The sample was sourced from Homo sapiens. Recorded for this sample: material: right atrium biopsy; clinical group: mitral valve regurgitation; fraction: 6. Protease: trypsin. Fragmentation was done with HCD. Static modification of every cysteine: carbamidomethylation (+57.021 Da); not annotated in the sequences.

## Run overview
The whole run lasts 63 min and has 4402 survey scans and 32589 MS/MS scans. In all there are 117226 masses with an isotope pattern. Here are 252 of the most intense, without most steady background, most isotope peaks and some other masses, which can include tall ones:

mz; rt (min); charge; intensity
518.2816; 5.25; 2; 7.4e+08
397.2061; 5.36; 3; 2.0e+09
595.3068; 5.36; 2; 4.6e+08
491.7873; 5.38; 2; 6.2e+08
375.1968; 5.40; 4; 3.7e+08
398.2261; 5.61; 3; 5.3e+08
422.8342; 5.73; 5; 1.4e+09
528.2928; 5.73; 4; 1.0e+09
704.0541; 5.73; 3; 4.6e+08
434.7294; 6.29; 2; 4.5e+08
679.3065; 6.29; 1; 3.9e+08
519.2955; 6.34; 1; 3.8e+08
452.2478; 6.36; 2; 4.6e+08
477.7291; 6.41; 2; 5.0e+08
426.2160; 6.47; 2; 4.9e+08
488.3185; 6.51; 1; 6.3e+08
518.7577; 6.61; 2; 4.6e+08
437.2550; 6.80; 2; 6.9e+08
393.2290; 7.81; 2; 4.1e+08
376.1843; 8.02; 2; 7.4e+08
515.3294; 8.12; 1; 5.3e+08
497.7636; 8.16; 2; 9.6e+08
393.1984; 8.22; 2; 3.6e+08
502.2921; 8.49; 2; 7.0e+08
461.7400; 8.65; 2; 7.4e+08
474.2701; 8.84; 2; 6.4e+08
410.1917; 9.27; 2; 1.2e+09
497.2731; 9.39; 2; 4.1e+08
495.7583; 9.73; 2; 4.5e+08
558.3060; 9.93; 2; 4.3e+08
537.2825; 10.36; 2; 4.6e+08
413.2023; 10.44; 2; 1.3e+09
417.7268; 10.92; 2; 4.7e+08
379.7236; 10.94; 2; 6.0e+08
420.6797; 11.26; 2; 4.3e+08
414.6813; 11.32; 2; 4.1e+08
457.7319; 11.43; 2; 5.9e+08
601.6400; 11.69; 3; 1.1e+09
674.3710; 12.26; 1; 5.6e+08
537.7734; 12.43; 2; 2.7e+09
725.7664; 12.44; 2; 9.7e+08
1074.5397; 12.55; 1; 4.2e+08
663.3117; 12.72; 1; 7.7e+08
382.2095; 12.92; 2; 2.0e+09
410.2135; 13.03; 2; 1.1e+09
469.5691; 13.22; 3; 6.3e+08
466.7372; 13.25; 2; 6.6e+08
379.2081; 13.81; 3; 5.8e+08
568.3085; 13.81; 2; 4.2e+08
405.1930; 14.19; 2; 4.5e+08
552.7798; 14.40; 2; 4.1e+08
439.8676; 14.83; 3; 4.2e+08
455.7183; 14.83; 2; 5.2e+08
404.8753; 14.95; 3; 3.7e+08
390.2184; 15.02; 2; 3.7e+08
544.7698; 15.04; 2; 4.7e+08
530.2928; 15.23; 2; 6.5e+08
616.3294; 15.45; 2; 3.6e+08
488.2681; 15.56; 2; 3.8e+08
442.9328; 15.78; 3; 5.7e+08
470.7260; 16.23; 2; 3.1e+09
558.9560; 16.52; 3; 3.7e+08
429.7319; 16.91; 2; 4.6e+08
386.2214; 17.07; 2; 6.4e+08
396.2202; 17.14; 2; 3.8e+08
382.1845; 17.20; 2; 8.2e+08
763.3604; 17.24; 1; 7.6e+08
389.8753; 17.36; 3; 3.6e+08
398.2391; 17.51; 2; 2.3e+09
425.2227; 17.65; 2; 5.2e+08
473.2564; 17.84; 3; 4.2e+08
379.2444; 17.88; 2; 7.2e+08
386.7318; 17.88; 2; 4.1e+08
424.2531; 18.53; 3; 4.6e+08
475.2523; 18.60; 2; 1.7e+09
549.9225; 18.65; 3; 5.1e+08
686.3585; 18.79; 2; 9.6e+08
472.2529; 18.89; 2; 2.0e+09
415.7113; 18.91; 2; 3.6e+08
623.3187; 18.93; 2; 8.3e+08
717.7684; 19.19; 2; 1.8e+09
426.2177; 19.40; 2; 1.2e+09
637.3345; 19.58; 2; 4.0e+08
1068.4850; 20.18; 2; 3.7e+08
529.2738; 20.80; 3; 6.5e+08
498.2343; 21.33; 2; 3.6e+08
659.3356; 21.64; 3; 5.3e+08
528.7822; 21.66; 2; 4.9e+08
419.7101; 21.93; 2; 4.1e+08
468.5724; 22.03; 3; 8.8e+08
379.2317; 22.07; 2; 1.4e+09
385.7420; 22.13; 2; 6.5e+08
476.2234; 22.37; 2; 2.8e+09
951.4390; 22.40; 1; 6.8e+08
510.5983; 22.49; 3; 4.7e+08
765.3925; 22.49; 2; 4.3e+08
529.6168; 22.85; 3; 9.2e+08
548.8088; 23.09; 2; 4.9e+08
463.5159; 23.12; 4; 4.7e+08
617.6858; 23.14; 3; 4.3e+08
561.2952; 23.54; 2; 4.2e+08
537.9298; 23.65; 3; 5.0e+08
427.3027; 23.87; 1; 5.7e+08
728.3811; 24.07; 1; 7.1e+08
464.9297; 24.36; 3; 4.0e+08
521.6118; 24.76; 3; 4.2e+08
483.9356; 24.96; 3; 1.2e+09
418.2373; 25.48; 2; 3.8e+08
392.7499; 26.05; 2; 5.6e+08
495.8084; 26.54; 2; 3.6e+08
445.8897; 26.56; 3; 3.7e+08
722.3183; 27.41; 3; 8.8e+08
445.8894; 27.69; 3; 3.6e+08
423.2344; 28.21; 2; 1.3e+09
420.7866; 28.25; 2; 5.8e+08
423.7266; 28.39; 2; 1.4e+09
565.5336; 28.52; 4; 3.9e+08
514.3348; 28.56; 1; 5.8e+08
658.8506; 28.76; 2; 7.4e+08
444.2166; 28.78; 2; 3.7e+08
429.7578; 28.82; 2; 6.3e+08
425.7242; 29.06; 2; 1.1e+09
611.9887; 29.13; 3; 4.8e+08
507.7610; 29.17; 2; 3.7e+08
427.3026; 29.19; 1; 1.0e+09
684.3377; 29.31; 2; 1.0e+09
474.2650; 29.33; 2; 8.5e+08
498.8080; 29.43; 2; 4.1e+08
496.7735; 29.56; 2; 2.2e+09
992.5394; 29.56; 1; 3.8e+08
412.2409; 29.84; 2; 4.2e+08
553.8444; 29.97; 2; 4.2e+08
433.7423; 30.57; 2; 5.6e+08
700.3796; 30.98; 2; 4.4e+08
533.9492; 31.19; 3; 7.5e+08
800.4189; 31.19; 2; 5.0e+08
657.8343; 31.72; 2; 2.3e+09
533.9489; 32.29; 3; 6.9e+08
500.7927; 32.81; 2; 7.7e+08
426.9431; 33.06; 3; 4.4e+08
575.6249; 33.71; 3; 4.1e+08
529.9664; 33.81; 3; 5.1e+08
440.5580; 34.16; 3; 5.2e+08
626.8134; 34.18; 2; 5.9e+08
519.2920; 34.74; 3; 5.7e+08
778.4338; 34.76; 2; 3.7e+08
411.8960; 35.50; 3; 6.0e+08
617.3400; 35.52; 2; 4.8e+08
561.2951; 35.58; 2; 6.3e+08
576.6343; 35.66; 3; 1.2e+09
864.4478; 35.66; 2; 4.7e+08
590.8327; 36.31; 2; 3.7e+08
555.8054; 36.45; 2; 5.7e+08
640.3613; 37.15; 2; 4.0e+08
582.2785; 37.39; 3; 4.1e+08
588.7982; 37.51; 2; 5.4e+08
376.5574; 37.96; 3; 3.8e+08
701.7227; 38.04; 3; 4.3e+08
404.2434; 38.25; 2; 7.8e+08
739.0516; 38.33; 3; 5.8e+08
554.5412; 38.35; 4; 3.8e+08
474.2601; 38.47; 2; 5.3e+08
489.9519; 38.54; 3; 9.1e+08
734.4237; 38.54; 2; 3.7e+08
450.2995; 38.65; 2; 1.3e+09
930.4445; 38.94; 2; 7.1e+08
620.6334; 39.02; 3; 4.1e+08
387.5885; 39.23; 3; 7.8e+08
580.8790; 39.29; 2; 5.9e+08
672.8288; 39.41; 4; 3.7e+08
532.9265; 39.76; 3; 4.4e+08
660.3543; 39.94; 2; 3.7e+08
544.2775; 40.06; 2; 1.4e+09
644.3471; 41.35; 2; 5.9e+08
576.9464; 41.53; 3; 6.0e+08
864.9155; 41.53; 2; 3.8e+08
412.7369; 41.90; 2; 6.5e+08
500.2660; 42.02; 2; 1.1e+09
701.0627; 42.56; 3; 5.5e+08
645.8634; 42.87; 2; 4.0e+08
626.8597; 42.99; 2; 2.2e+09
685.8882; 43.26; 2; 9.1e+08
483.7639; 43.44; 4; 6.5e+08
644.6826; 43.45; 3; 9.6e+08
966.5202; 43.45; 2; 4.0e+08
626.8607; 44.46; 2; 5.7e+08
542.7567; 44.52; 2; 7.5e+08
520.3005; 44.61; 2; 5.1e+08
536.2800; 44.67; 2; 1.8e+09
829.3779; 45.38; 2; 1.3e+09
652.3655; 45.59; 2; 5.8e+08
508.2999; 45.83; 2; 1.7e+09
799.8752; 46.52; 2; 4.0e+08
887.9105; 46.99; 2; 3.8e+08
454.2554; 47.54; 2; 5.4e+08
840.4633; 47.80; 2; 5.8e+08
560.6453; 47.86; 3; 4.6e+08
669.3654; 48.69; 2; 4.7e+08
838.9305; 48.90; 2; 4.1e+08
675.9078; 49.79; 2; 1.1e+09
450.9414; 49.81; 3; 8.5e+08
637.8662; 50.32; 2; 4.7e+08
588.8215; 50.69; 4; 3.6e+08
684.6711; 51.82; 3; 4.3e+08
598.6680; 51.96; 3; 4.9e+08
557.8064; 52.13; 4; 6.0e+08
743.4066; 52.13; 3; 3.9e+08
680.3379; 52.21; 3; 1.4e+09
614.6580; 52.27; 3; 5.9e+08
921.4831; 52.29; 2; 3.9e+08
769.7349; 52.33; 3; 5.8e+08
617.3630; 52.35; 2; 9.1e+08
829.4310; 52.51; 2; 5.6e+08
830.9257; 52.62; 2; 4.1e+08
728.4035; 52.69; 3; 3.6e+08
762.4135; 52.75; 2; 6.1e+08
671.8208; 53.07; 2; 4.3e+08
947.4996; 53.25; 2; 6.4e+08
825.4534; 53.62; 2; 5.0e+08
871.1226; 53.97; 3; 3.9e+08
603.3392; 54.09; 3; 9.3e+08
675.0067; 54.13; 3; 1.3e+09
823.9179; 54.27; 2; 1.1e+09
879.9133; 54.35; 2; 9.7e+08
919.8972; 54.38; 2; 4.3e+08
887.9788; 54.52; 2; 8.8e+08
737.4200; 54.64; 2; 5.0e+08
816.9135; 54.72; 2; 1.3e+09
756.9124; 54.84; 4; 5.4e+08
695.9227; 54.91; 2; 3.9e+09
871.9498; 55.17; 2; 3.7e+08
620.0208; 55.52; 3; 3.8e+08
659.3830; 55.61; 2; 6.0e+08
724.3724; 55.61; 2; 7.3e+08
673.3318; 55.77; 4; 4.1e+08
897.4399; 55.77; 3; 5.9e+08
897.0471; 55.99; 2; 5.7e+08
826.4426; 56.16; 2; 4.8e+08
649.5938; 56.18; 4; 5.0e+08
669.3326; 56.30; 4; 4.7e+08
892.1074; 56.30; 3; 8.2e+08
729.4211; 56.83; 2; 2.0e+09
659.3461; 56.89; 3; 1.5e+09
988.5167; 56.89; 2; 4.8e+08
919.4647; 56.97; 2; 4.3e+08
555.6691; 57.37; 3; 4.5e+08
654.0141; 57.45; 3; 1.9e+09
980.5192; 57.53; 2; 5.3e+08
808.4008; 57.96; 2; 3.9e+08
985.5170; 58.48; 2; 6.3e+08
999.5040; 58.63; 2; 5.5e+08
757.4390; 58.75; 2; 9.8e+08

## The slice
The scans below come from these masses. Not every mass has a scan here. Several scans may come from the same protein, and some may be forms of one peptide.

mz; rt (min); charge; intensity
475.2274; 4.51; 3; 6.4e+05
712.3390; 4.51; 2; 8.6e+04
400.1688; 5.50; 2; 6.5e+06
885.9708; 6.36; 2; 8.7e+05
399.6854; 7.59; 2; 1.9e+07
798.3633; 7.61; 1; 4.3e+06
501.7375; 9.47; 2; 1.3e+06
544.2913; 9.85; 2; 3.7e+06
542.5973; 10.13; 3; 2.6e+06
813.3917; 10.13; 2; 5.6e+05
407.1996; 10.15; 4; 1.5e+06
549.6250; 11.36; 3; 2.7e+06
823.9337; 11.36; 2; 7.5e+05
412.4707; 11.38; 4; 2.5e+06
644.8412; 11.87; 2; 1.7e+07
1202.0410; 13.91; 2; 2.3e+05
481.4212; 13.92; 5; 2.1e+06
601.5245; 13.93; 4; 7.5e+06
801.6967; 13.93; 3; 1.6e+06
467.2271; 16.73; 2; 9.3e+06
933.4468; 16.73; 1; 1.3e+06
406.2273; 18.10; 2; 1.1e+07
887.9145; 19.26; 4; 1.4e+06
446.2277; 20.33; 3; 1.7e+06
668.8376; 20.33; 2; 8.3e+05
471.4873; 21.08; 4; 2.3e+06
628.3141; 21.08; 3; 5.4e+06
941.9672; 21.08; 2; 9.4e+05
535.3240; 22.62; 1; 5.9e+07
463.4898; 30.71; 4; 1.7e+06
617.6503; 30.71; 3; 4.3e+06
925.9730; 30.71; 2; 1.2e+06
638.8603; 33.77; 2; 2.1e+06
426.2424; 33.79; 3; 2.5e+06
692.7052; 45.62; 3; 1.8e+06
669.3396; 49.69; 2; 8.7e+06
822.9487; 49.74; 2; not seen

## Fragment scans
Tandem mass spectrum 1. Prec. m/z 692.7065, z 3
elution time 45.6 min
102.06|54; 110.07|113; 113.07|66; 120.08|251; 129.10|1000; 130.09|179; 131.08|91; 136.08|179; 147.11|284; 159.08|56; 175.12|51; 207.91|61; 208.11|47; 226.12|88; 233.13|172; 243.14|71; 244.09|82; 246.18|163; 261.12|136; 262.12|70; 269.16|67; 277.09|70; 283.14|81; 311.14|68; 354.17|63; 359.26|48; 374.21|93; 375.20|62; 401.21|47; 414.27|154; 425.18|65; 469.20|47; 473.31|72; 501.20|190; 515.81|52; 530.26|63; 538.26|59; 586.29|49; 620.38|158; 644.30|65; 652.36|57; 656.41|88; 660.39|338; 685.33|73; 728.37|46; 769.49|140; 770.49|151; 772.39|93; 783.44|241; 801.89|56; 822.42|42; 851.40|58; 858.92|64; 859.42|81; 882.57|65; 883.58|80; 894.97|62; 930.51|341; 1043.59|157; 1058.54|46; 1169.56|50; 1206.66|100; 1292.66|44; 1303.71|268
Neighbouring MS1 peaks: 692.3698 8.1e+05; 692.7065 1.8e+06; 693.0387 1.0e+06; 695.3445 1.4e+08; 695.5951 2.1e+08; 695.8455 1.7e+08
Peaks accounted for: y1 +K = 147.11, y2 +V = 246.18, y3 +I = 359.26, y4 +N = 473.31, y5 +F = 620.38, y6 +Y = 783.44, y7 +F = 930.51, y8 +L = 1043.59, y9 +Y = 1206.66, y10 +P = 1303.71, y10^2 = 652.36, y14^2 = 894.97, b2 +GT = 159.08, b4 +KN = 401.21, b5 +E = 530.26, b6 +N = 644.30, b7 +K = 772.39, b11 = 1292.66, b12^2 +Y = 728.37, b13^2 +F = 801.89, b14^2 +N = 858.92, y1-H2O = 129.10, y1-NH3 = 130.09, b3-H2O = 269.16, a2 = 131.08, internal PY-CO = 233.13, internal KN = 243.14, internal NE = 244.09, internal PY = 261.12, internal FN = 262.12, internal FY-CO = 283.14, internal FY = 311.14, internal PYL = 374.21, internal FNI = 375.20, internal YFN = 425.18, internal YFNI = 538.26, imm E = 102.06, imm F = 120.08, imm Y = 136.08, b14^2 iso1 = 859.42
Shortlist:
1. GTKNENKPYLFYFNIVK picked at isotope +1 (confident, 99%)

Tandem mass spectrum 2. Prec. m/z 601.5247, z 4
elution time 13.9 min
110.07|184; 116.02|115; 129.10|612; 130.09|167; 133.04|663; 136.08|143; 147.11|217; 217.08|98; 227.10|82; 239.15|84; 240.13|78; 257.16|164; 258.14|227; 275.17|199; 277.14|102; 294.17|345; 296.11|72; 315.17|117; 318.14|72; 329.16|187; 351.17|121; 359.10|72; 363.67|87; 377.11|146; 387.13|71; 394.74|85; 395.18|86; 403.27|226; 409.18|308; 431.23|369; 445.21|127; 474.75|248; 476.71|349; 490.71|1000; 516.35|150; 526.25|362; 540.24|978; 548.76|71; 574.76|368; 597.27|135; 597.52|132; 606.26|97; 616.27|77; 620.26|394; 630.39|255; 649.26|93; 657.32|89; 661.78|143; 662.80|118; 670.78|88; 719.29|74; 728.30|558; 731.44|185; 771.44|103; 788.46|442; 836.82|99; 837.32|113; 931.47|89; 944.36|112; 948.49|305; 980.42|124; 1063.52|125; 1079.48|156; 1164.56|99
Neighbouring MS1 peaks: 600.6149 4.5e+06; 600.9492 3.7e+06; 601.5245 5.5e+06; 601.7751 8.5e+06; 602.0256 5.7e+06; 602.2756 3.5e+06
Peaks accounted for: y1 +K = 147.11, y2 +Q = 275.17, y3 +K = 403.27, y4 +L = 516.35, y5 +N = 630.39, y6 +T = 731.44, y7 +G = 788.46, y7^2 = 394.74, y8 +C = 948.49, y8^2 = 474.75, y9 +D = 1063.52, y10 +T = 1164.56, y11^2 +C = 662.80, b2 +HR = 294.17, b3 +H = 431.23, b5 +PE = 657.32, b5^2 = 329.16, b6^2 +C = 409.18, b7 +Y = 980.42, b7^2 = 490.71, b8 +V = 1079.48, b8^2 = 540.24, b9^2 +C = 620.26, b10^2 +T = 670.78, b11^2 +D = 728.30, b13^2 +CG = 836.82, b15^2 +TN = 944.36, y1-H2O = 129.10, y1-NH3 = 130.09, y2-H2O = 257.16, y2-NH3 = 258.14, y7-NH3 = 771.44, y8-NH3 = 931.47, b2-NH3 = 277.14, b10-H2O^2 = 661.78, b11-H2O^2 = 719.29, prec-NH3^4 = 597.27, internal TD = 217.08, internal PE = 227.10, internal CTD-H2O = 359.10, internal CTD = 377.11, internal PEC = 387.13, internal PECYV = 649.26, imm H = 110.07, imm C(cam) = 133.04, imm Y = 136.08, prec-NH3^4 iso1 = 597.52, b13^2 iso1 = 837.32
Shortlist:
1. HRHPECYVCTDCGTNLKQK (confident, 99%)

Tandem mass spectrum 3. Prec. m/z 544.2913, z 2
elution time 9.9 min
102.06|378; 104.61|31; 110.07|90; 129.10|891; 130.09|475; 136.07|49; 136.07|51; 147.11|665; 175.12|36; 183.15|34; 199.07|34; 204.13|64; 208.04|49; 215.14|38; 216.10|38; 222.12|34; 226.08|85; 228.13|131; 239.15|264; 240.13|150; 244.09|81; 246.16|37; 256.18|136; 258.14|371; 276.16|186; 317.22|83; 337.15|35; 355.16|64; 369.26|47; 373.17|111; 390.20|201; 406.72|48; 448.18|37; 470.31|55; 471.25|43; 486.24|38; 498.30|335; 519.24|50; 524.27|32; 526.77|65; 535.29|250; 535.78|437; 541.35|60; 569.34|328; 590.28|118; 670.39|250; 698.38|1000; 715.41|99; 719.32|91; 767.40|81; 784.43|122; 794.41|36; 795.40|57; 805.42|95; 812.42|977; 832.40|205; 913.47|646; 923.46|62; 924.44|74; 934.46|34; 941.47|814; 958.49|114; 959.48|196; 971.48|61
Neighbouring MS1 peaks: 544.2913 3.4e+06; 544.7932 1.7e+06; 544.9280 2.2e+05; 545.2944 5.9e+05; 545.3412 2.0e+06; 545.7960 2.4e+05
Peaks accounted for: y1 +K = 147.11, y2 +E = 276.16, y3 +N = 390.20, y4 +E = 519.24, y5 +A = 590.28, y6 +E = 719.32, y7 +I = 832.40, b2 +VR = 256.18, b3 +I = 369.26, b4 +E = 498.30, b5 +A = 569.34, b6 +E = 698.38, b7 +N = 812.42, b7^2 = 406.72, b8 +E = 941.47, y1-H2O = 129.10, y1-NH3 = 130.09, y2-H2O = 258.14, y3-NH3 = 373.17, y8-NH3 = 971.48, y8-NH3^2 = 486.24, b2-NH3 = 239.15, b7-H2O = 794.41, b7-NH3 = 795.40, b8-H2O = 923.46, b8-NH3 = 924.44, a4 = 470.31, a5 = 541.35, a6 = 670.39, a7 = 784.43, a8 = 913.47, prec-H2O^2 = 535.29, prec-NH3^2 = 535.78, internal EN-CO = 216.10, internal EN-H2O = 226.08, internal EN = 244.09, imm E = 102.06
Shortlist:
1. VRIEAENEK (confident, 99%)

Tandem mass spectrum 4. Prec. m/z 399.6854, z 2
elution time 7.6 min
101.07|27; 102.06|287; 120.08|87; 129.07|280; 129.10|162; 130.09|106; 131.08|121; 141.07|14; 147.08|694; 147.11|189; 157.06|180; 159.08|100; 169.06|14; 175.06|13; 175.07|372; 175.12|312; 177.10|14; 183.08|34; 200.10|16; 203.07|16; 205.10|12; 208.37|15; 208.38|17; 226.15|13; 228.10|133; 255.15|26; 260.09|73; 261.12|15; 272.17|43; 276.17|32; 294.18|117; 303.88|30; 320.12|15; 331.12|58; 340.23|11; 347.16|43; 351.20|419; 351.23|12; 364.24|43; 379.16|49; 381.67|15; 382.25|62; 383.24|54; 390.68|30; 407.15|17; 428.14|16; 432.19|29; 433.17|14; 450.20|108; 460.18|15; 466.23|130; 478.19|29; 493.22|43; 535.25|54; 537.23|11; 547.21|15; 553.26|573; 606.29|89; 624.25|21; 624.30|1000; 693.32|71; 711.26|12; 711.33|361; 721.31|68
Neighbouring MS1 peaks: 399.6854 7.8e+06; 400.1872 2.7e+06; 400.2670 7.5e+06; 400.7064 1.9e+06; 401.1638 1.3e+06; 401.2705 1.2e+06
Peaks accounted for: y1 +K = 147.11, y2 +F = 294.18, y3 +G = 351.20, y4 +D = 466.23, y5 +S = 553.26, y6 +A = 624.30, y7 +S = 711.33, b2 +SS = 175.07, y1-H2O = 129.10, y1-NH3 = 130.09, y2-H2O = 276.17, y5-H2O = 535.25, y6-H2O = 606.29, y7-H2O = 693.32, y7-H2O^2 = 347.16, b2-H2O = 157.06, b3-H2O = 228.10, a2 = 147.08, prec-H2O^2 = 390.68, internal SA-CO = 131.08, internal SA-H2O = 141.07, internal SA = 159.08, internal GF-CO = 177.10, internal SD = 203.07, internal GF = 205.10, internal SDG = 260.09, internal DGF = 320.12, internal ASDG = 331.12, internal SDGF = 407.15, imm F = 120.08
Shortlist:
1. SSASDGFK (confident, 99%)

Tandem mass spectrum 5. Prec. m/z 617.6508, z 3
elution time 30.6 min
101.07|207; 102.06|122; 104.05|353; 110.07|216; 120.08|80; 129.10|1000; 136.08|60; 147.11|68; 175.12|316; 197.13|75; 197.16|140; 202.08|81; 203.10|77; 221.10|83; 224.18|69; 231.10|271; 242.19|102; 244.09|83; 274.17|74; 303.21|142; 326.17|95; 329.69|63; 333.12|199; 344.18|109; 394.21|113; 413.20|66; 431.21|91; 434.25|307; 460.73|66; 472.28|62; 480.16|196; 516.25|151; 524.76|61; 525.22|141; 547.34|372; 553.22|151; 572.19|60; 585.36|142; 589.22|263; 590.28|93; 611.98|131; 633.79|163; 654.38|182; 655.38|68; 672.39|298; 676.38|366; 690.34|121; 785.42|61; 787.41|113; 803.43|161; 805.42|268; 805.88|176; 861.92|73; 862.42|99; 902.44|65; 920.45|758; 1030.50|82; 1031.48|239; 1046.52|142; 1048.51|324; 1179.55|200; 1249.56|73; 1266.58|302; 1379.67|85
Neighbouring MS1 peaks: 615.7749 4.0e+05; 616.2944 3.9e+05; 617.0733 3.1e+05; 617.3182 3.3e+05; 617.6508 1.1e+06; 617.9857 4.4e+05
Peaks accounted for: y1 +R = 175.12, y2 +K = 303.21, y3 +M = 434.25, y4 +L = 547.34, y4^2 = 274.17, y5 +E = 676.38, y6 +E = 805.42, y7 +D = 920.45, y7^2 = 460.73, y8 +Q = 1048.51, y8^2 = 524.76, y9 +M = 1179.55, y9^2 = 590.28, y10 +S = 1266.58, y10^2 = 633.79, y11 +L = 1379.67, y11^2 = 690.34, y14^2 +LTE = 861.92, b2 +KL = 242.19, b4 +TE = 472.28, b5 +L = 585.36, b6 +S = 672.39, b7 +M = 803.43, b9 +QD = 1046.52, y5-H2O^2 = 329.69, y6-H2O = 787.41, y6-H2O^2 = 394.21, y7-H2O = 902.44, y8-H2O = 1030.50, y8-NH3 = 1031.48, y8-NH3^2 = 516.25, y10-NH3 = 1249.56, b2-H2O = 224.18, b6-H2O = 654.38, b7-H2O = 785.42, prec-NH3^3 = 611.98, internal TE-CO = 203.10, internal TE = 231.10, internal QD = 244.09, internal LTE-H2O = 326.17, internal LTE = 344.18, internal TELS = 431.21, imm Q = 101.07, imm E = 102.06, imm M = 104.05, y14^2 iso1 = 862.42
Shortlist:
1. KLTELSMQDEELMKR (confident, 99%)

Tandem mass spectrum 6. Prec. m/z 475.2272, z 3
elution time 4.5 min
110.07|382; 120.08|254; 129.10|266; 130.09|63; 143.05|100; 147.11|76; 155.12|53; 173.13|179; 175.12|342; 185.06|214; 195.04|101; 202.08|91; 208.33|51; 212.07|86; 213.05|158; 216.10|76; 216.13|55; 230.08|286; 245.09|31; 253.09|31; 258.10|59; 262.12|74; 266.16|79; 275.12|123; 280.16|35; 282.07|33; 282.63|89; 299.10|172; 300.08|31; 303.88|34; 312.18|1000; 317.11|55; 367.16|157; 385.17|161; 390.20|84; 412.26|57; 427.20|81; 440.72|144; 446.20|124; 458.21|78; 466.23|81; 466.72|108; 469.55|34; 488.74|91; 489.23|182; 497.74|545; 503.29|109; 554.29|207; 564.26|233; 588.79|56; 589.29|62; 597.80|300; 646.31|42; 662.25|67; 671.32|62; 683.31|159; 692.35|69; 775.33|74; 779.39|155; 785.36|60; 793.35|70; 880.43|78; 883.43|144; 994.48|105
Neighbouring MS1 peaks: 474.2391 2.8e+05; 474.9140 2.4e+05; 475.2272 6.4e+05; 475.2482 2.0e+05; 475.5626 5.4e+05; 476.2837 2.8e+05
Peaks accounted for: y1 +R = 175.12, y2 +H = 312.18, y3 +D = 427.20, y4 +H = 564.26, y4^2 = 282.63, y5 +K = 692.35, y6 +S = 779.39, y6^2 = 390.20, y7 +T = 880.43, y7^2 = 440.72, y8 +N = 994.48, y8^2 = 497.74, y9^2 +I = 554.29, y10^2 +S = 597.80, b2 +DN = 230.08, b3 +S = 317.11, y8-H2O^2 = 488.74, y8-NH3^2 = 489.23, y10-H2O^2 = 588.79, y10-NH3^2 = 589.29, y11-NH3^2 = 646.31, b2-H2O = 212.07, b2-NH3 = 213.05, b3-H2O = 299.10, b3-NH3 = 300.08, a2 = 202.08, prec-NH3^3 = 469.55, internal NT = 216.10, internal SK = 216.13, internal HD = 253.09, internal KH = 266.16, imm H = 110.07
Shortlist:
1. DNSINTSKHDHR (confident, 99%)

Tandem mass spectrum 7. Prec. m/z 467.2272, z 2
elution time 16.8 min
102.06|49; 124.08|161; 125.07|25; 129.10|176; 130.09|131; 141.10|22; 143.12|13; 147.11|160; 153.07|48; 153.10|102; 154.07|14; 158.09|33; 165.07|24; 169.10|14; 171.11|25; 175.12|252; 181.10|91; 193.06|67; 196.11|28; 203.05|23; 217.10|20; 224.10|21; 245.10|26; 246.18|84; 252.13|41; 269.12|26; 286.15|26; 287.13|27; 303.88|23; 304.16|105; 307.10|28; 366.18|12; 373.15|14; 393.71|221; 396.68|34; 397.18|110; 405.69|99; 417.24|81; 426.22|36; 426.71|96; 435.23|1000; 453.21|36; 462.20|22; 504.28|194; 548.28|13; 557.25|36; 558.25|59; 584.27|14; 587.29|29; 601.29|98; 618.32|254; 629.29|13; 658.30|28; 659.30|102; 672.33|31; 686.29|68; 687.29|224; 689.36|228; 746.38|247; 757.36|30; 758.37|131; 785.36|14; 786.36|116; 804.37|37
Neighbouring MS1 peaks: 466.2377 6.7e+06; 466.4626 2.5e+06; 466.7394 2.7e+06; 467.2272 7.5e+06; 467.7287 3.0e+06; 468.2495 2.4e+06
Peaks accounted for: y1 +K = 147.11, y5 = 417.24, y6 +S = 504.28, y8 +GG = 618.32, y9 +A = 689.36, b2 +(ac)-MA = 245.10, b4 +AG = 373.15, y1-H2O = 129.10, y1-NH3 = 130.09, y8-NH3 = 601.29, y9-NH3 = 672.33, a2 = 217.10
Shortlist:
1. (ac)-MAAGGSGVGGK (confident, 99%)

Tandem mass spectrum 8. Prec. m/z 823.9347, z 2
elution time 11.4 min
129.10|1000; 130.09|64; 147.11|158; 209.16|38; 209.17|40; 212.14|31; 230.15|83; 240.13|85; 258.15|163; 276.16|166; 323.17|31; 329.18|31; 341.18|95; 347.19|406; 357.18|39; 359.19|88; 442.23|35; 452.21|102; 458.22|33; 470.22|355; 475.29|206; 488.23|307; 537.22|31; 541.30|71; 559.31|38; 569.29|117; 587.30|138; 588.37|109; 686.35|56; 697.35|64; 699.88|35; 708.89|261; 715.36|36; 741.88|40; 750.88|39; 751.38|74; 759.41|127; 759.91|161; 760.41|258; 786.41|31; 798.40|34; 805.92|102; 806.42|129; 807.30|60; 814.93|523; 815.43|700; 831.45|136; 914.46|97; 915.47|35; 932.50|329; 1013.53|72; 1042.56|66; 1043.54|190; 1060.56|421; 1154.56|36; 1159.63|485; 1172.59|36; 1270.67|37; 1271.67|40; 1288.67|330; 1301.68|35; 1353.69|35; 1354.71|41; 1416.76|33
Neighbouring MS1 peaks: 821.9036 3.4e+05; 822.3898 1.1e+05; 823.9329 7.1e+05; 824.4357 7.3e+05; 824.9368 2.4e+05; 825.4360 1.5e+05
Peaks accounted for: y1 +K = 147.11, y2 +E = 276.16, y3 +A = 347.19, y4 +K = 475.29, y5 +L = 588.37, y7 +NE = 831.45, y8 +T = 932.50, y9 +Q = 1060.56, y10 +V = 1159.63, y11 +E = 1288.67, y12 +K = 1416.76, y12^2 = 708.89, y13^2 +T = 759.41, b3 +ETK = 359.19, b4 +E = 488.23, b5 +V = 587.30, b6 +Q = 715.36, b10 = 1172.59, b12^2 +KA = 686.35, b13^2 +E = 750.88, y1-H2O = 129.10, y1-NH3 = 130.09, y2-H2O = 258.15, y3-H2O = 329.18, y8-NH3 = 915.47, y9-H2O = 1042.56, y9-NH3 = 1043.54, y11-H2O = 1270.67, y12-H2O^2 = 699.88, b3-H2O = 341.18, b4-H2O = 470.22, b5-H2O = 569.29, b6-H2O = 697.35, b7-H2O = 798.40, b10-H2O = 1154.56, b12-H2O = 1353.69, b13-H2O^2 = 741.88, a5 = 559.31, prec-H2O^2 = 814.93, prec-NH3^2 = 815.43, internal TK-H2O = 212.14, internal TK = 230.15, internal EVQ = 357.18, internal EVQT = 458.22, y13^2 iso1 = 759.91, y13^2 iso2 = 760.41, y11-H2O iso1 = 1271.67, b12-H2O iso1 = 1354.71
Shortlist:
1. ETKEVQTNELKAEK (confident, 99%)

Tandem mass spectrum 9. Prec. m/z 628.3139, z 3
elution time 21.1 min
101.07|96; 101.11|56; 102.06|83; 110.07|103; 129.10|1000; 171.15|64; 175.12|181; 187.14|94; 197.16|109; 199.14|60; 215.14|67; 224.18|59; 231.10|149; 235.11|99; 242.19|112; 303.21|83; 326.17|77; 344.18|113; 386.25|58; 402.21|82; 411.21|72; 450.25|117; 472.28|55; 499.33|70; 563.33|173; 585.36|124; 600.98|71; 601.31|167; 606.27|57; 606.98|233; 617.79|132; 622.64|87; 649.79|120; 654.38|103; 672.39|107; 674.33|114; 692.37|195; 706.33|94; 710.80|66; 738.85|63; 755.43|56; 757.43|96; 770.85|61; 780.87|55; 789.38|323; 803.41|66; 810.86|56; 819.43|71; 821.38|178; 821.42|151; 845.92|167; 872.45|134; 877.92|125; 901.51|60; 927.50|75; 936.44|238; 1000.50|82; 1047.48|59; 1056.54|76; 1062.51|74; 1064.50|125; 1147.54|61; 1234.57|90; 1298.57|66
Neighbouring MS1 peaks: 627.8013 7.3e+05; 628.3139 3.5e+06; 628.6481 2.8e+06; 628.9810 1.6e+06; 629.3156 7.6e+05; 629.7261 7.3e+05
Relative to scan 5, this peptide measures about 31.99 Da heavier. Shared peaks include that scan's b2, b4, b5, b6, y1 and y2. Moved by the same mass, divided by the ion's charge: scan 5's y9^2 to 606.27, y10 to 1298.57, y10^2 to 649.79, y11^2 to 706.33, y14^2 to 877.92.
Peaks accounted for: y1 +R = 175.12, y2 +K = 303.21, y3 +M(ox) = 450.25, y4 +L = 563.33, y5 +E = 692.37, y6 +E = 821.42, y6^2 = 411.21, y7 +D = 936.44, y8 +Q = 1064.50, y9^2 +M(ox) = 606.27, y10 +S = 1298.57, y10^2 = 649.79, y11^2 +L = 706.33, y12^2 +E = 770.85, y13^2 +T = 821.38, y14^2 +L = 877.92, b2 +KL = 242.19, b4 +TE = 472.28, b5 +L = 585.36, b6 +S = 672.39, b7 +M(ox) = 819.43, b9 +QD = 1062.51, y3-CH4SO = 386.25, y4-CH4SO = 499.33, y6-H2O = 803.41, y6-H2O^2 = 402.21, y7-CH4SO = 872.45, y8-CH4SO = 1000.50, y8-NH3 = 1047.48, y9-CH4SO = 1147.54, y10-CH4SO = 1234.57, y10-CH4SO^2 = 617.79, y11-CH4SO^2 = 674.33, y12-CH4SO^2 = 738.85, y13-CH4SO^2 = 789.38, y14-CH4SO^2 = 845.92, b2-H2O = 224.18, b6-H2O = 654.38, b7-CH4SO = 755.43, a1 = 101.11, prec-CH4SO^3 = 606.98, prec-NH3^3 = 622.64, internal LT-CO = 187.14, internal LT = 215.14, internal TE = 231.10, internal LTE-H2O = 326.17, internal LTE = 344.18, imm Q = 101.07, imm E = 102.06
Shortlist:
1. KLTELSM(ox)QDEELM(ox)KR (confident, 99%)

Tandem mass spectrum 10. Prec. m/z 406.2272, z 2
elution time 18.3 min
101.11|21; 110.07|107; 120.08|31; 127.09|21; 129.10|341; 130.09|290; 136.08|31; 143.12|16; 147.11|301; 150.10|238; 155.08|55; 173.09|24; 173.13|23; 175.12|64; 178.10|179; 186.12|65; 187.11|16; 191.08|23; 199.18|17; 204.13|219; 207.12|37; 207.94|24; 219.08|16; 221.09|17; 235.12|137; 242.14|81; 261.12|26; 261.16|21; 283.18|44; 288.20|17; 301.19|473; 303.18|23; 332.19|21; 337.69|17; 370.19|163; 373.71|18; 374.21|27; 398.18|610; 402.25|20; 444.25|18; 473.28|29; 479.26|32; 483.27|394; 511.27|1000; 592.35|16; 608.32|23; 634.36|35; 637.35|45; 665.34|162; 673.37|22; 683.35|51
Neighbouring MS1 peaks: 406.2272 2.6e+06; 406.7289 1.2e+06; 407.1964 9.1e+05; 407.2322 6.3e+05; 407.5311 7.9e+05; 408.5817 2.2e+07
Peaks accounted for: y1 +K = 147.11, y2 +G = 204.13, y3 +P = 301.19, b4 = 511.27, b5 +P = 608.32, b6 +G = 665.34, y1-H2O = 129.10, y1-NH3 = 130.09, y2-H2O = 186.12, y2-NH3 = 187.11, y3-H2O = 283.18, a4 = 483.27, a6 = 637.35, internal PG-CO = 127.09, internal PG = 155.08, internal YP = 261.12, internal HYP = 398.18, imm K = 101.11, imm H = 110.07, imm Y = 136.08
Shortlist:
1. LHYPPGK (tentative, 40%)
2. LHPYPGK (doubtful, 10%)
Two adjacent residues could be the other way round.

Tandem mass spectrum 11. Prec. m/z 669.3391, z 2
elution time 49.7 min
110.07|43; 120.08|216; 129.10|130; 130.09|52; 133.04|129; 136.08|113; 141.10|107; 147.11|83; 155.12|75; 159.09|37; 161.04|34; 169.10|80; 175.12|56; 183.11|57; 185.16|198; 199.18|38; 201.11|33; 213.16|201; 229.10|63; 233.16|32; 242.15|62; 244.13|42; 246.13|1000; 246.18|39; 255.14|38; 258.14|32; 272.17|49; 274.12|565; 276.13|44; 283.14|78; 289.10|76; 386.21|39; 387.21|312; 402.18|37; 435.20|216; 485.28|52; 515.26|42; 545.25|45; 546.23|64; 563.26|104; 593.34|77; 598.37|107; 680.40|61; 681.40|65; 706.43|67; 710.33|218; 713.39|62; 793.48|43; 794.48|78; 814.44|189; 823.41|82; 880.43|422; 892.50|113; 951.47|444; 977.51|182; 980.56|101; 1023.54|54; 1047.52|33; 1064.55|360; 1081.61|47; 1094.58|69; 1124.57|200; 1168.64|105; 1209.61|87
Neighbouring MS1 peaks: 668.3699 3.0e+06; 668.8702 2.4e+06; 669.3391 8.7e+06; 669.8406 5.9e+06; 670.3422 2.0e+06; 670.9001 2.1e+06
Peaks accounted for: y1 +K = 147.11, y3 +CQ = 435.20, y4 +Q = 563.26, y5 +F = 710.33, y6 +L = 823.41, y7 +G = 880.43, y8 +A = 951.47, y9 +L = 1064.55, b2 +CL = 274.12, b3 +L = 387.21, b5 +AG = 515.26, y1-H2O = 129.10, y1-NH3 = 130.09, y2-NH3 = 258.14, y4-H2O = 545.25, y4-NH3 = 546.23, y9-NH3 = 1047.52, a1 = 133.04, a2 = 246.13, internal LAG = 242.15, internal FQ = 276.13, internal QC = 289.10, imm F = 120.08
Shortlist:
1. CLLAGLFQCQK (confident, 99%)

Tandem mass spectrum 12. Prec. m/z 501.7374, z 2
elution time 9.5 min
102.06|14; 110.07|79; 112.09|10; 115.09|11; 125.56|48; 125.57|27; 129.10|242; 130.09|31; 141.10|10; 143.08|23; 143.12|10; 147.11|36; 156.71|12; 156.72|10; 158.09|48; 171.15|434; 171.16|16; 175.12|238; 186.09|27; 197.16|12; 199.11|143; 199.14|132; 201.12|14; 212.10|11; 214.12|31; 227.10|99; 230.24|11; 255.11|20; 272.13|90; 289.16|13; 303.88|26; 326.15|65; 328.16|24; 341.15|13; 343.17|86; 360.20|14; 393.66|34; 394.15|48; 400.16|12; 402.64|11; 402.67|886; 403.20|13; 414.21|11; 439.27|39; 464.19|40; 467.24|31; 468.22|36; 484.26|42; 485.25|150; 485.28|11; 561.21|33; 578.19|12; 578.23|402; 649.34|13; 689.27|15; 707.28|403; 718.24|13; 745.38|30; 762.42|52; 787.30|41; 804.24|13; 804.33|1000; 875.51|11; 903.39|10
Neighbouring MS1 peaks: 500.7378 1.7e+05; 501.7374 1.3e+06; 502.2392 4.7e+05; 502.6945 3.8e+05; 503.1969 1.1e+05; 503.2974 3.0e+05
Peaks accounted for: y1 +R = 175.12, y3 +CE = 464.19, y4 +N = 578.23, y5 +E = 707.28, y6 +P = 804.33, y6^2 = 402.67, y7 +V = 903.39, b2 +VV = 199.14, y1-NH3 = 158.09, y4-NH3 = 561.21, y5-H2O = 689.27, y6-NH3 = 787.30, y6-H2O^2 = 393.66, y6-NH3^2 = 394.15, a2 = 171.15, internal PE-CO = 199.11, internal PE = 227.10, internal PEN = 341.15, imm E = 102.06, imm R-NH3 = 112.09
Shortlist:
1. VVPENCER (confident, 99%)

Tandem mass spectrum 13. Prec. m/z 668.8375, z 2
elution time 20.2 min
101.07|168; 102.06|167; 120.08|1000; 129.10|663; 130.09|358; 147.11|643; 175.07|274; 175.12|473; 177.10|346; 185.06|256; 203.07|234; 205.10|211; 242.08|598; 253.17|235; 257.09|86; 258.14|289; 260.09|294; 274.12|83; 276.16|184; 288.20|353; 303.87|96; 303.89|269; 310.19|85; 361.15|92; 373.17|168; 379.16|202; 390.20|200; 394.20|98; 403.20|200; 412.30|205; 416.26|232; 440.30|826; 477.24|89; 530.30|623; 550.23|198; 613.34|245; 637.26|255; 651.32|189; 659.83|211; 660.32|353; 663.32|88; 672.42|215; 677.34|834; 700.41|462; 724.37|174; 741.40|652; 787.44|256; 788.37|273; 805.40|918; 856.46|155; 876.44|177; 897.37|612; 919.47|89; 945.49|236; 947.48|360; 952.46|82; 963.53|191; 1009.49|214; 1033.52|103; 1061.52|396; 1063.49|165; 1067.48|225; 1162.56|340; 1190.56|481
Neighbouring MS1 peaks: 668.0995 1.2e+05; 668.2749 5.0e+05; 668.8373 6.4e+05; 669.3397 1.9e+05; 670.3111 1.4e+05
Peaks accounted for: y1 +K = 147.11, y2 +E = 276.16, y3 +N = 390.20, y4 +C = 550.23, y5 +S = 637.26, y7 +PY = 897.37, y9 +GL = 1067.48, b4 = 440.30, b6 +PY = 700.41, b7 +S = 787.44, b8 +C = 947.48, b9 +N = 1061.52, b10 +E = 1190.56, y1-H2O = 129.10, y1-NH3 = 130.09, y2-H2O = 258.14, y3-NH3 = 373.17, b2-NH3 = 253.17, b3-NH3 = 310.19, a4 = 412.30, a6 = 672.42, a8 = 919.47, a9 = 1033.52, a10 = 1162.56, prec-H2O^2 = 659.83, prec-NH3^2 = 660.32, imm E = 102.06
Shortlist:
1. LRGLPYSCNEK (confident, 99%)

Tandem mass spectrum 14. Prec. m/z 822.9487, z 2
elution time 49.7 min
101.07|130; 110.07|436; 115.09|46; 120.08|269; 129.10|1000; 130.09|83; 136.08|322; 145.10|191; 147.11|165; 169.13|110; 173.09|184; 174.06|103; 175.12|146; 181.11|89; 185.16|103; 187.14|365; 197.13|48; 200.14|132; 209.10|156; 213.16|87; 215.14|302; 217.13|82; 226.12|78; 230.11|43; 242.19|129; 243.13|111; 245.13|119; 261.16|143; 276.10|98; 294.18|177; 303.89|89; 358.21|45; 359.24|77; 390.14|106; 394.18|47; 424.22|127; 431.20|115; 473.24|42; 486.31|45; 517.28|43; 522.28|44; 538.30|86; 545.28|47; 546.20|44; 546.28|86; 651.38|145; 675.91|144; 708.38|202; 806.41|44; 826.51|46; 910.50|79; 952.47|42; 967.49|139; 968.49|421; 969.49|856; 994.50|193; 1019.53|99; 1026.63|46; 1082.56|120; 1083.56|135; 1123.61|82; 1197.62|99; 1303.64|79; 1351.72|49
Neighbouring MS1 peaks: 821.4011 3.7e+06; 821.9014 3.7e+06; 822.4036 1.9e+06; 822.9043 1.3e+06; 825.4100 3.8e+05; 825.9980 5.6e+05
Peaks accounted for: y2 +KF = 294.18, y5 +PFL = 651.38, y9 = 1123.61, b2 +HA = 209.10, b4 +NA = 394.18, b5 +K = 522.28, b9 = 994.50, b10^2 +P = 546.28, b12 +FL = 1351.72, a2 = 181.11, imm H = 110.07, imm F = 120.08
Shortlist:
1. HANAKPFEVPFLKF (fairly confident, 90%)

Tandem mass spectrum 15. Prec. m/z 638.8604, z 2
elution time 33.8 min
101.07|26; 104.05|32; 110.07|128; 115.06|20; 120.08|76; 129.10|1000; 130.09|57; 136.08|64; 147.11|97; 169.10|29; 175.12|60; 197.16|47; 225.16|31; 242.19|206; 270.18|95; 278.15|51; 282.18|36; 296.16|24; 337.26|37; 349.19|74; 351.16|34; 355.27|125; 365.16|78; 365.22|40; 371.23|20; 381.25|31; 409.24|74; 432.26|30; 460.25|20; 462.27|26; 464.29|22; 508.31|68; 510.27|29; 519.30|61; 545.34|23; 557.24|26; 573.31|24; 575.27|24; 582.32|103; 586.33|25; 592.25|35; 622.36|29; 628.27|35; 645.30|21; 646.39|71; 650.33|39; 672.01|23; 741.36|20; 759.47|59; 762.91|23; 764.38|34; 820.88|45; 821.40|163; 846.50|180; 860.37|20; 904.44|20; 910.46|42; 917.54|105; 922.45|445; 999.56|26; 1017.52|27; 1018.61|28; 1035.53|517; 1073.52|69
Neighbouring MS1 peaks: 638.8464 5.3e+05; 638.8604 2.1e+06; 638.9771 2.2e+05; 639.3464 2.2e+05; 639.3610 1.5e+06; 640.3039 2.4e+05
Peaks accounted for: y1 +K = 147.11, y2 +M = 278.15, y3 +A = 349.19, y4 +L = 462.27, y5 +G = 519.30, y6 +M = 650.33, y7 +N = 764.38, y8 +G = 821.40, y9 +T = 922.45, y10 +I = 1035.53, y11^2 +K = 582.32, b2 +LK = 242.19, b3 +I = 355.27, b10 = 999.56, y1-H2O = 129.10, y1-NH3 = 130.09, y9-H2O = 904.44, y10-H2O = 1017.52, y11-H2O^2 = 573.31, b2-NH3 = 225.16, b3-H2O = 337.26, imm M = 104.05
Shortlist:
1. LKITGNMGLAMK (confident, 99%)

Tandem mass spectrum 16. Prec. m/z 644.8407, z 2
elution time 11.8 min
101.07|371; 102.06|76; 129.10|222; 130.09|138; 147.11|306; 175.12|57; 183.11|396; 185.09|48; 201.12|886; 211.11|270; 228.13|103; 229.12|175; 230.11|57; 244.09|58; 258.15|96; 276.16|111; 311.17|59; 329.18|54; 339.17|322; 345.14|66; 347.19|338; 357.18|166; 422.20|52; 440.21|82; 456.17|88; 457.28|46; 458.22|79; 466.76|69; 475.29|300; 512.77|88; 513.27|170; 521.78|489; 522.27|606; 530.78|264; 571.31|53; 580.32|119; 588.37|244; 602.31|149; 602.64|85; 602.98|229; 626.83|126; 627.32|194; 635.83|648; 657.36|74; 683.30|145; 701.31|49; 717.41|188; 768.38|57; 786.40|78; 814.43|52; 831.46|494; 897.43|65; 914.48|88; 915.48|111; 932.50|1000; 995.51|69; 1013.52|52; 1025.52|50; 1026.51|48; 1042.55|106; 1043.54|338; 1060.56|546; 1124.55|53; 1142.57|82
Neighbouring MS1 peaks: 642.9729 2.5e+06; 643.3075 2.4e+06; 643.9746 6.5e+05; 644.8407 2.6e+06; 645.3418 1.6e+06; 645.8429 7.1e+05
Relative to scan 8, this peptide measures about 358.19 Da lighter. Shared peaks include scan 8's y1, y2, y3, y4, y5, y7, y8 and y9. Moved by the same mass, divided by the ion's charge: scan 8's b5 to 229.12 (b2 here), b6 to 357.18 (b3 here), y13^2 to 580.32 (y10^2 here).
Peaks accounted for: y1 +K = 147.11, y2 +E = 276.16, y3 +A = 347.19, y4 +K = 475.29, y5 +L = 588.37, y6 +E = 717.41, y7 +N = 831.46, y8 +T = 932.50, y8^2 = 466.76, y9 +Q = 1060.56, y9^2 = 530.78, y10^2 +V = 580.32, b2 +EV = 229.12, b3 +Q = 357.18, b4 +T = 458.22, b6 +NE = 701.31, b9 +LKA = 1013.52, b10 +E = 1142.57, y1-H2O = 129.10, y1-NH3 = 130.09, y2-H2O = 258.15, y4-H2O = 457.28, y7-NH3 = 814.43, y8-NH3 = 915.48, y9-H2O = 1042.55, y9-NH3 = 1043.54, y9-H2O^2 = 521.78, y9-NH3^2 = 522.27, y10-H2O^2 = 571.31, b2-H2O = 211.11, b3-H2O = 339.17, b4-H2O = 440.21, b6-H2O = 683.30, b9-H2O = 995.51, b10-H2O = 1124.55, a1 = 102.06, a2 = 201.12, a3 = 329.18, prec-H2O^2 = 635.83, internal VQ = 228.13, internal QT = 230.11, internal NE = 244.09, internal TNE = 345.14, imm Q = 101.07
Shortlist:
1. EVQTNELKAEK (confident, 99%)

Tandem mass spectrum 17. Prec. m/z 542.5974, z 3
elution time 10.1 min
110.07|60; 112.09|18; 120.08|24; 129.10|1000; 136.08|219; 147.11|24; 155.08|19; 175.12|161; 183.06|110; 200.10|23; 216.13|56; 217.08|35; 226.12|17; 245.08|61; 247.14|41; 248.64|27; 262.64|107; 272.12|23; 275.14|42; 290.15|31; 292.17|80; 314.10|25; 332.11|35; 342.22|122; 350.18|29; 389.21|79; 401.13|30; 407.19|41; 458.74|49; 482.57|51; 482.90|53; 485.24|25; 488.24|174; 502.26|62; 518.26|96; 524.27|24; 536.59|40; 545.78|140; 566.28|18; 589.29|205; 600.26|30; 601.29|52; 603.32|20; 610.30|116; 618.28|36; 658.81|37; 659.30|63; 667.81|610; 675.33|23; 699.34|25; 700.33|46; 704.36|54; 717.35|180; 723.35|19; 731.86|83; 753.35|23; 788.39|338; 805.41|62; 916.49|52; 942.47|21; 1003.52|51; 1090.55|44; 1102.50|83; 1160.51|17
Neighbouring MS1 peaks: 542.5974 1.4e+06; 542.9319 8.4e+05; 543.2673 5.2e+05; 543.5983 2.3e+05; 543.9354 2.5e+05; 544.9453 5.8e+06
Peaks accounted for: y1 +R = 175.12, y2 +D = 290.15, y3 +V = 389.21, y4 +E = 518.26, y5 +A = 589.29, y6 +Q = 717.35, y7 +A = 788.39, y8 +K = 916.49, y8^2 = 458.74, y9 +S = 1003.52, y9^2 = 502.26, y10 +S = 1090.55, y10^2 = 545.78, y11^2 +E = 610.30, y12^2 +D = 667.81, y13^2 +K = 731.86, y13^3 = 488.24, b2 +YK = 292.17, b3 +D = 407.19, y6-H2O = 699.34, y6-NH3 = 700.33, y6-H2O^2 = 350.18, y11-H2O^2 = 601.29, y12-H2O^2 = 658.81, y12-NH3^2 = 659.30, y13-NH3^2 = 723.35, b2-NH3 = 275.14, prec-H2O^3 = 536.59, internal AQ = 200.10, internal SK = 216.13, internal ES = 217.08, internal DE = 245.08, internal DES-H2O = 314.10, internal DES = 332.11, imm R-NH3 = 112.09, imm Y = 136.08
Shortlist:
1. YKDESSKAQAEVDR (confident, 99%)

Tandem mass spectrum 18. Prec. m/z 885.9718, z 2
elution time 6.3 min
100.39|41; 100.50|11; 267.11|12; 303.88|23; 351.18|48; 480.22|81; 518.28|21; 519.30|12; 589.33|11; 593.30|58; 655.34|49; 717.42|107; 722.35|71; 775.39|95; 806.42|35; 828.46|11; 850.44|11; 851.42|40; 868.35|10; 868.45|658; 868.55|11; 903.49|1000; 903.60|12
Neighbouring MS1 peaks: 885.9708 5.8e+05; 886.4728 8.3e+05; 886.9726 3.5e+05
Peaks accounted for: no assignments
Shortlist: no reliable match

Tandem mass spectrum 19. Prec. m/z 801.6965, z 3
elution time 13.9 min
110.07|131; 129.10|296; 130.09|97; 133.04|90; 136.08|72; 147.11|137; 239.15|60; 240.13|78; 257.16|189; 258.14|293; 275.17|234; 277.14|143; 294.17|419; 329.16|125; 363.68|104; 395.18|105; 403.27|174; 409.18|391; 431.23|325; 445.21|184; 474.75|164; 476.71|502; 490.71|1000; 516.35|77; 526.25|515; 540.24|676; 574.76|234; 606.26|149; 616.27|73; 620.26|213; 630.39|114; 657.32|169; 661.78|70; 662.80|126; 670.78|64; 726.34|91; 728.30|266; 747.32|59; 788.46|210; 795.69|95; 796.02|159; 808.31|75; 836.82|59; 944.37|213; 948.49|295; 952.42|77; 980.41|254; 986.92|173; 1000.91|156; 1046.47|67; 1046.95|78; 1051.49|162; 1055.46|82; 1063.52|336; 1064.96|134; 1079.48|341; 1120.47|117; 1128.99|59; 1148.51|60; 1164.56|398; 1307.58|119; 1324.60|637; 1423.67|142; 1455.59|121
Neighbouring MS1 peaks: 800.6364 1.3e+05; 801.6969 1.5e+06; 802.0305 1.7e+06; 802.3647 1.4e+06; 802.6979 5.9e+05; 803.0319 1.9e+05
Same neutral mass as scan 2, at another charge and at about the same time. Shared peaks include that scan's y4, y5, y7, y8, y8^2, y9, y10 and y11^2.
Peaks accounted for: y1 +K = 147.11, y2 +Q = 275.17, y3 +K = 403.27, y4 +L = 516.35, y5 +N = 630.39, y7 +GT = 788.46, y8 +C = 948.49, y8^2 = 474.75, y9 +D = 1063.52, y10 +T = 1164.56, y11 +C = 1324.60, y11^2 = 662.80, y12 +V = 1423.67, y17^2 = 1055.46, b2 +HR = 294.17, b3 +H = 431.23, b5 +PE = 657.32, b5^2 = 329.16, b6^2 +C = 409.18, b7 +Y = 980.41, b7^2 = 490.71, b8 +V = 1079.48, b8^2 = 540.24, b9^2 +C = 620.26, b10^2 +T = 670.78, b11 +D = 1455.59, b11^2 = 728.30, b12^2 +C = 808.31, b13^2 +G = 836.82, b15^2 +TN = 944.37, b16^2 +L = 1000.91, b17^2 +K = 1064.96, b18^2 +Q = 1128.99, y1-H2O = 129.10, y1-NH3 = 130.09, y2-H2O = 257.16, y2-NH3 = 258.14, y11-NH3 = 1307.58, y17-NH3^2 = 1046.95, b2-NH3 = 277.14, b10-H2O^2 = 661.78, b18-NH3^2 = 1120.47, a7 = 952.42, a8 = 1051.49, prec-H2O^3 = 795.69, prec-NH3^3 = 796.02, imm H = 110.07, imm C(cam) = 133.04, imm Y = 136.08
Shortlist:
1. HRHPECYVCTDCGTNLKQK (confident, 99%)

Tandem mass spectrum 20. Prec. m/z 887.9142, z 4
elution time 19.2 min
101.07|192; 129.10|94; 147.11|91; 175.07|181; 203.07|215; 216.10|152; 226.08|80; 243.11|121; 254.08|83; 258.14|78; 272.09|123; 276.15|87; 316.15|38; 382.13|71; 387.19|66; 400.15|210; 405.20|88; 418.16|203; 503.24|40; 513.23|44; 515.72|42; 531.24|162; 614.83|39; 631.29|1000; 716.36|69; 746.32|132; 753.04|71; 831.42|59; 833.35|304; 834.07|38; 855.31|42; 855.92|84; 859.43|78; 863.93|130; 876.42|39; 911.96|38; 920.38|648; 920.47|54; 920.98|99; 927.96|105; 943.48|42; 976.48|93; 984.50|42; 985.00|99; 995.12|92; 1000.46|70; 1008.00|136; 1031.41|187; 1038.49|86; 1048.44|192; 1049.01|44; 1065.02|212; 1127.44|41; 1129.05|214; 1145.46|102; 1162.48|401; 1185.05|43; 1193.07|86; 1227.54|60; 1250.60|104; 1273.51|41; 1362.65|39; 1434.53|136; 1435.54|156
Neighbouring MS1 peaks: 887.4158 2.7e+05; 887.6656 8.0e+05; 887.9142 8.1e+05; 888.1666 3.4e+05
Peaks accounted for: y1 +K = 147.11, y2 +E = 276.15, y3 +E = 405.20, y5 +PE = 631.29, y5^2 = 316.15, y6 +D = 746.32, y7 +S = 833.35, y8 +S = 920.38, y9 +Q = 1048.44, y10 +N = 1162.48, b2 +DS = 203.07, b4 +SQ = 418.16, b5 +L = 531.24, b18^2 = 943.48, b19^2 +E = 1008.00, b20^2 +N = 1065.02, b21^2 +Q = 1129.05, b21^3 = 753.04, b22^2 +Q = 1193.07, b24^3 +NQ = 876.42, y1-H2O = 129.10, y2-H2O = 258.14, y3-H2O = 387.19, y9-NH3 = 1031.41, y9-H2O^2 = 515.72, y10-NH3 = 1145.46, y11-NH3 = 1273.51, b3-H2O = 272.09, b4-H2O = 400.15, b5-H2O = 513.23, a2 = 175.07, a5 = 503.24, internal SQ = 216.10, internal NQ = 243.11, imm Q = 101.07
Shortlist:
1. DSSQLGTDATKEKPKEVAENQQNQSSDPEEEK picked at isotope +2 (confident, 98%)

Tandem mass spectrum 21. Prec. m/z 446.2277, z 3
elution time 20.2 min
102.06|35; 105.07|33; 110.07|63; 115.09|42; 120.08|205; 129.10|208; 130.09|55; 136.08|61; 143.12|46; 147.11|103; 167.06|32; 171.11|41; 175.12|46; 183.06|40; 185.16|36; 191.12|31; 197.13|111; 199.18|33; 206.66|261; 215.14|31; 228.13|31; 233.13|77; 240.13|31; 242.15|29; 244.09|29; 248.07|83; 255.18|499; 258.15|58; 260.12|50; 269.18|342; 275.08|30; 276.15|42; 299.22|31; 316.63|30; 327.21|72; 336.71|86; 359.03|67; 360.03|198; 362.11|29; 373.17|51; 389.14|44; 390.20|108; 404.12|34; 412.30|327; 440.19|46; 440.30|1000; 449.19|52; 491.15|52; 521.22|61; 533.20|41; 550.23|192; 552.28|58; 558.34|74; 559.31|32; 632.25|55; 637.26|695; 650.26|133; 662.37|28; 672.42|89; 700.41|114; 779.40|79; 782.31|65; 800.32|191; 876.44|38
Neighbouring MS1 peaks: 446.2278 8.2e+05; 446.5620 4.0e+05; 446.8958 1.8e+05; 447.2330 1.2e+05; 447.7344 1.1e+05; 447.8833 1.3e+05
The same neutral mass as scan 13, at another charge and at about the same time. The peaks in common include scan 13's b4, b6, y1, y2, y3, y4 and y5.
Peaks accounted for: y1 +K = 147.11, y2 +E = 276.15, y3 +N = 390.20, y4 +C = 550.23, y5 +S = 637.26, y6 +Y = 800.32, y7^2 +P = 449.19, b3 +LRG = 327.21, b4 +L = 440.30, b5^2 +P = 269.18, b6 +Y = 700.41, y1-H2O = 129.10, y1-NH3 = 130.09, y2-H2O = 258.15, y3-NH3 = 373.17, y4-NH3 = 533.20, y6-H2O = 782.31, y7-H2O^2 = 440.19, a3 = 299.22, a4 = 412.30, a6 = 672.42, internal GL-CO = 143.12, internal GL = 171.11, internal NE = 244.09, internal SC = 248.07, internal CN = 275.08, internal SCN = 362.11, internal CNE = 404.12, internal SCNE = 491.15, imm E = 102.06, imm Y = 136.08
Shortlist:
1. LRGLPYSCNEK (confident, 99%)

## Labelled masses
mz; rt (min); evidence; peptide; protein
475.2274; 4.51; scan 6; DNSINTSKHDHR; VCAN
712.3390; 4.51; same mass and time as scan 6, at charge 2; DNSINTSKHDHR; VCAN
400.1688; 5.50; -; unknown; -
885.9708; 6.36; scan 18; unknown; -
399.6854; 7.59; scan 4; SSASDGFK; SCP2
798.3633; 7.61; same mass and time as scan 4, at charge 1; SSASDGFK; SCP2
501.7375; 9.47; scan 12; VVPENCER; FKBP9
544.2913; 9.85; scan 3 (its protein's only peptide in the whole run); VRIEAENEK; FMR1 (rests on one peptide)
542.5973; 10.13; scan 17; YKDESSKAQAEVDR; ERC1
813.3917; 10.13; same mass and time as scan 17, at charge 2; YKDESSKAQAEVDR; ERC1
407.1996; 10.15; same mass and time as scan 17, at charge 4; YKDESSKAQAEVDR; ERC1
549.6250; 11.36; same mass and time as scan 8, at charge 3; ETKEVQTNELKAEK; EPB41L2
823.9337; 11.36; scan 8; ETKEVQTNELKAEK; EPB41L2
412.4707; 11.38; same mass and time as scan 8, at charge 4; ETKEVQTNELKAEK; EPB41L2
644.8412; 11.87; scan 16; EVQTNELKAEK; EPB41L2
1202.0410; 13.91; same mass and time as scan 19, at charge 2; HRHPECYVCTDCGTNLKQK; PDLIM1
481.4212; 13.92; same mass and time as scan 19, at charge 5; HRHPECYVCTDCGTNLKQK; PDLIM1
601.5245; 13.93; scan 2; HRHPECYVCTDCGTNLKQK; PDLIM1
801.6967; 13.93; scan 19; HRHPECYVCTDCGTNLKQK; PDLIM1
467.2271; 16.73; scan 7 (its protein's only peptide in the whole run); (ac)-MAAGGSGVGGK; NOP53 (rests on one peptide)
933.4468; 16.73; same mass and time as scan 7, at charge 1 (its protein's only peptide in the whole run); (ac)-MAAGGSGVGGK; NOP53 (rests on one peptide)
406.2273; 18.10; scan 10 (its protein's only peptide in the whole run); LHYPPGK (only a guess); KDM5D, if the peptide is right (rests on one peptide)
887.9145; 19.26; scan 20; DSSQLGTDATKEKPKEVAENQQNQSSDPEEEK picked at isotope +2; EPB41L2
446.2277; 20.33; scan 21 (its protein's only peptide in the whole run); LRGLPYSCNEK; GRSF1 (rests on one peptide)
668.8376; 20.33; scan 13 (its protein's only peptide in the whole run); LRGLPYSCNEK; GRSF1 (rests on one peptide)
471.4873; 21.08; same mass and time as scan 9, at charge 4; KLTELSM(ox)QDEELM(ox)KR; TIMM10
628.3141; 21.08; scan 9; KLTELSM(ox)QDEELM(ox)KR; TIMM10
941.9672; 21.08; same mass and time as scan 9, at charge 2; KLTELSM(ox)QDEELM(ox)KR; TIMM10
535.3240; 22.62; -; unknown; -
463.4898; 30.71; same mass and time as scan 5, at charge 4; KLTELSMQDEELMKR; TIMM10
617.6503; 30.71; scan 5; KLTELSMQDEELMKR; TIMM10
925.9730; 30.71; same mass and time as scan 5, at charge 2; KLTELSMQDEELMKR; TIMM10
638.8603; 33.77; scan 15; LKITGNMGLAMK; SCP2
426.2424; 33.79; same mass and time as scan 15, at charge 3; LKITGNMGLAMK; SCP2
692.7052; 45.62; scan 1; GTKNENKPYLFYFNIVK picked at isotope +1; SLC44A2
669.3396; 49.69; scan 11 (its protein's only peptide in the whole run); CLLAGLFQCQK; ACP6 (rests on one peptide)
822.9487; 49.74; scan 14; HANAKPFEVPFLKF; NUDT5

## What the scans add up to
- Scans 4 and 15: 2 peptides of Sterol carrier protein 2 (SCP2, P22307). These scans cover residues 425-432 and 523-534 of its 547 residues.
- Scans 8, 16 and 20: 3 peptides of Band 4.1-like protein 2 (EPB41L2, O43491). These scans cover residues 14-45 and 193-206 of its 1005 residues.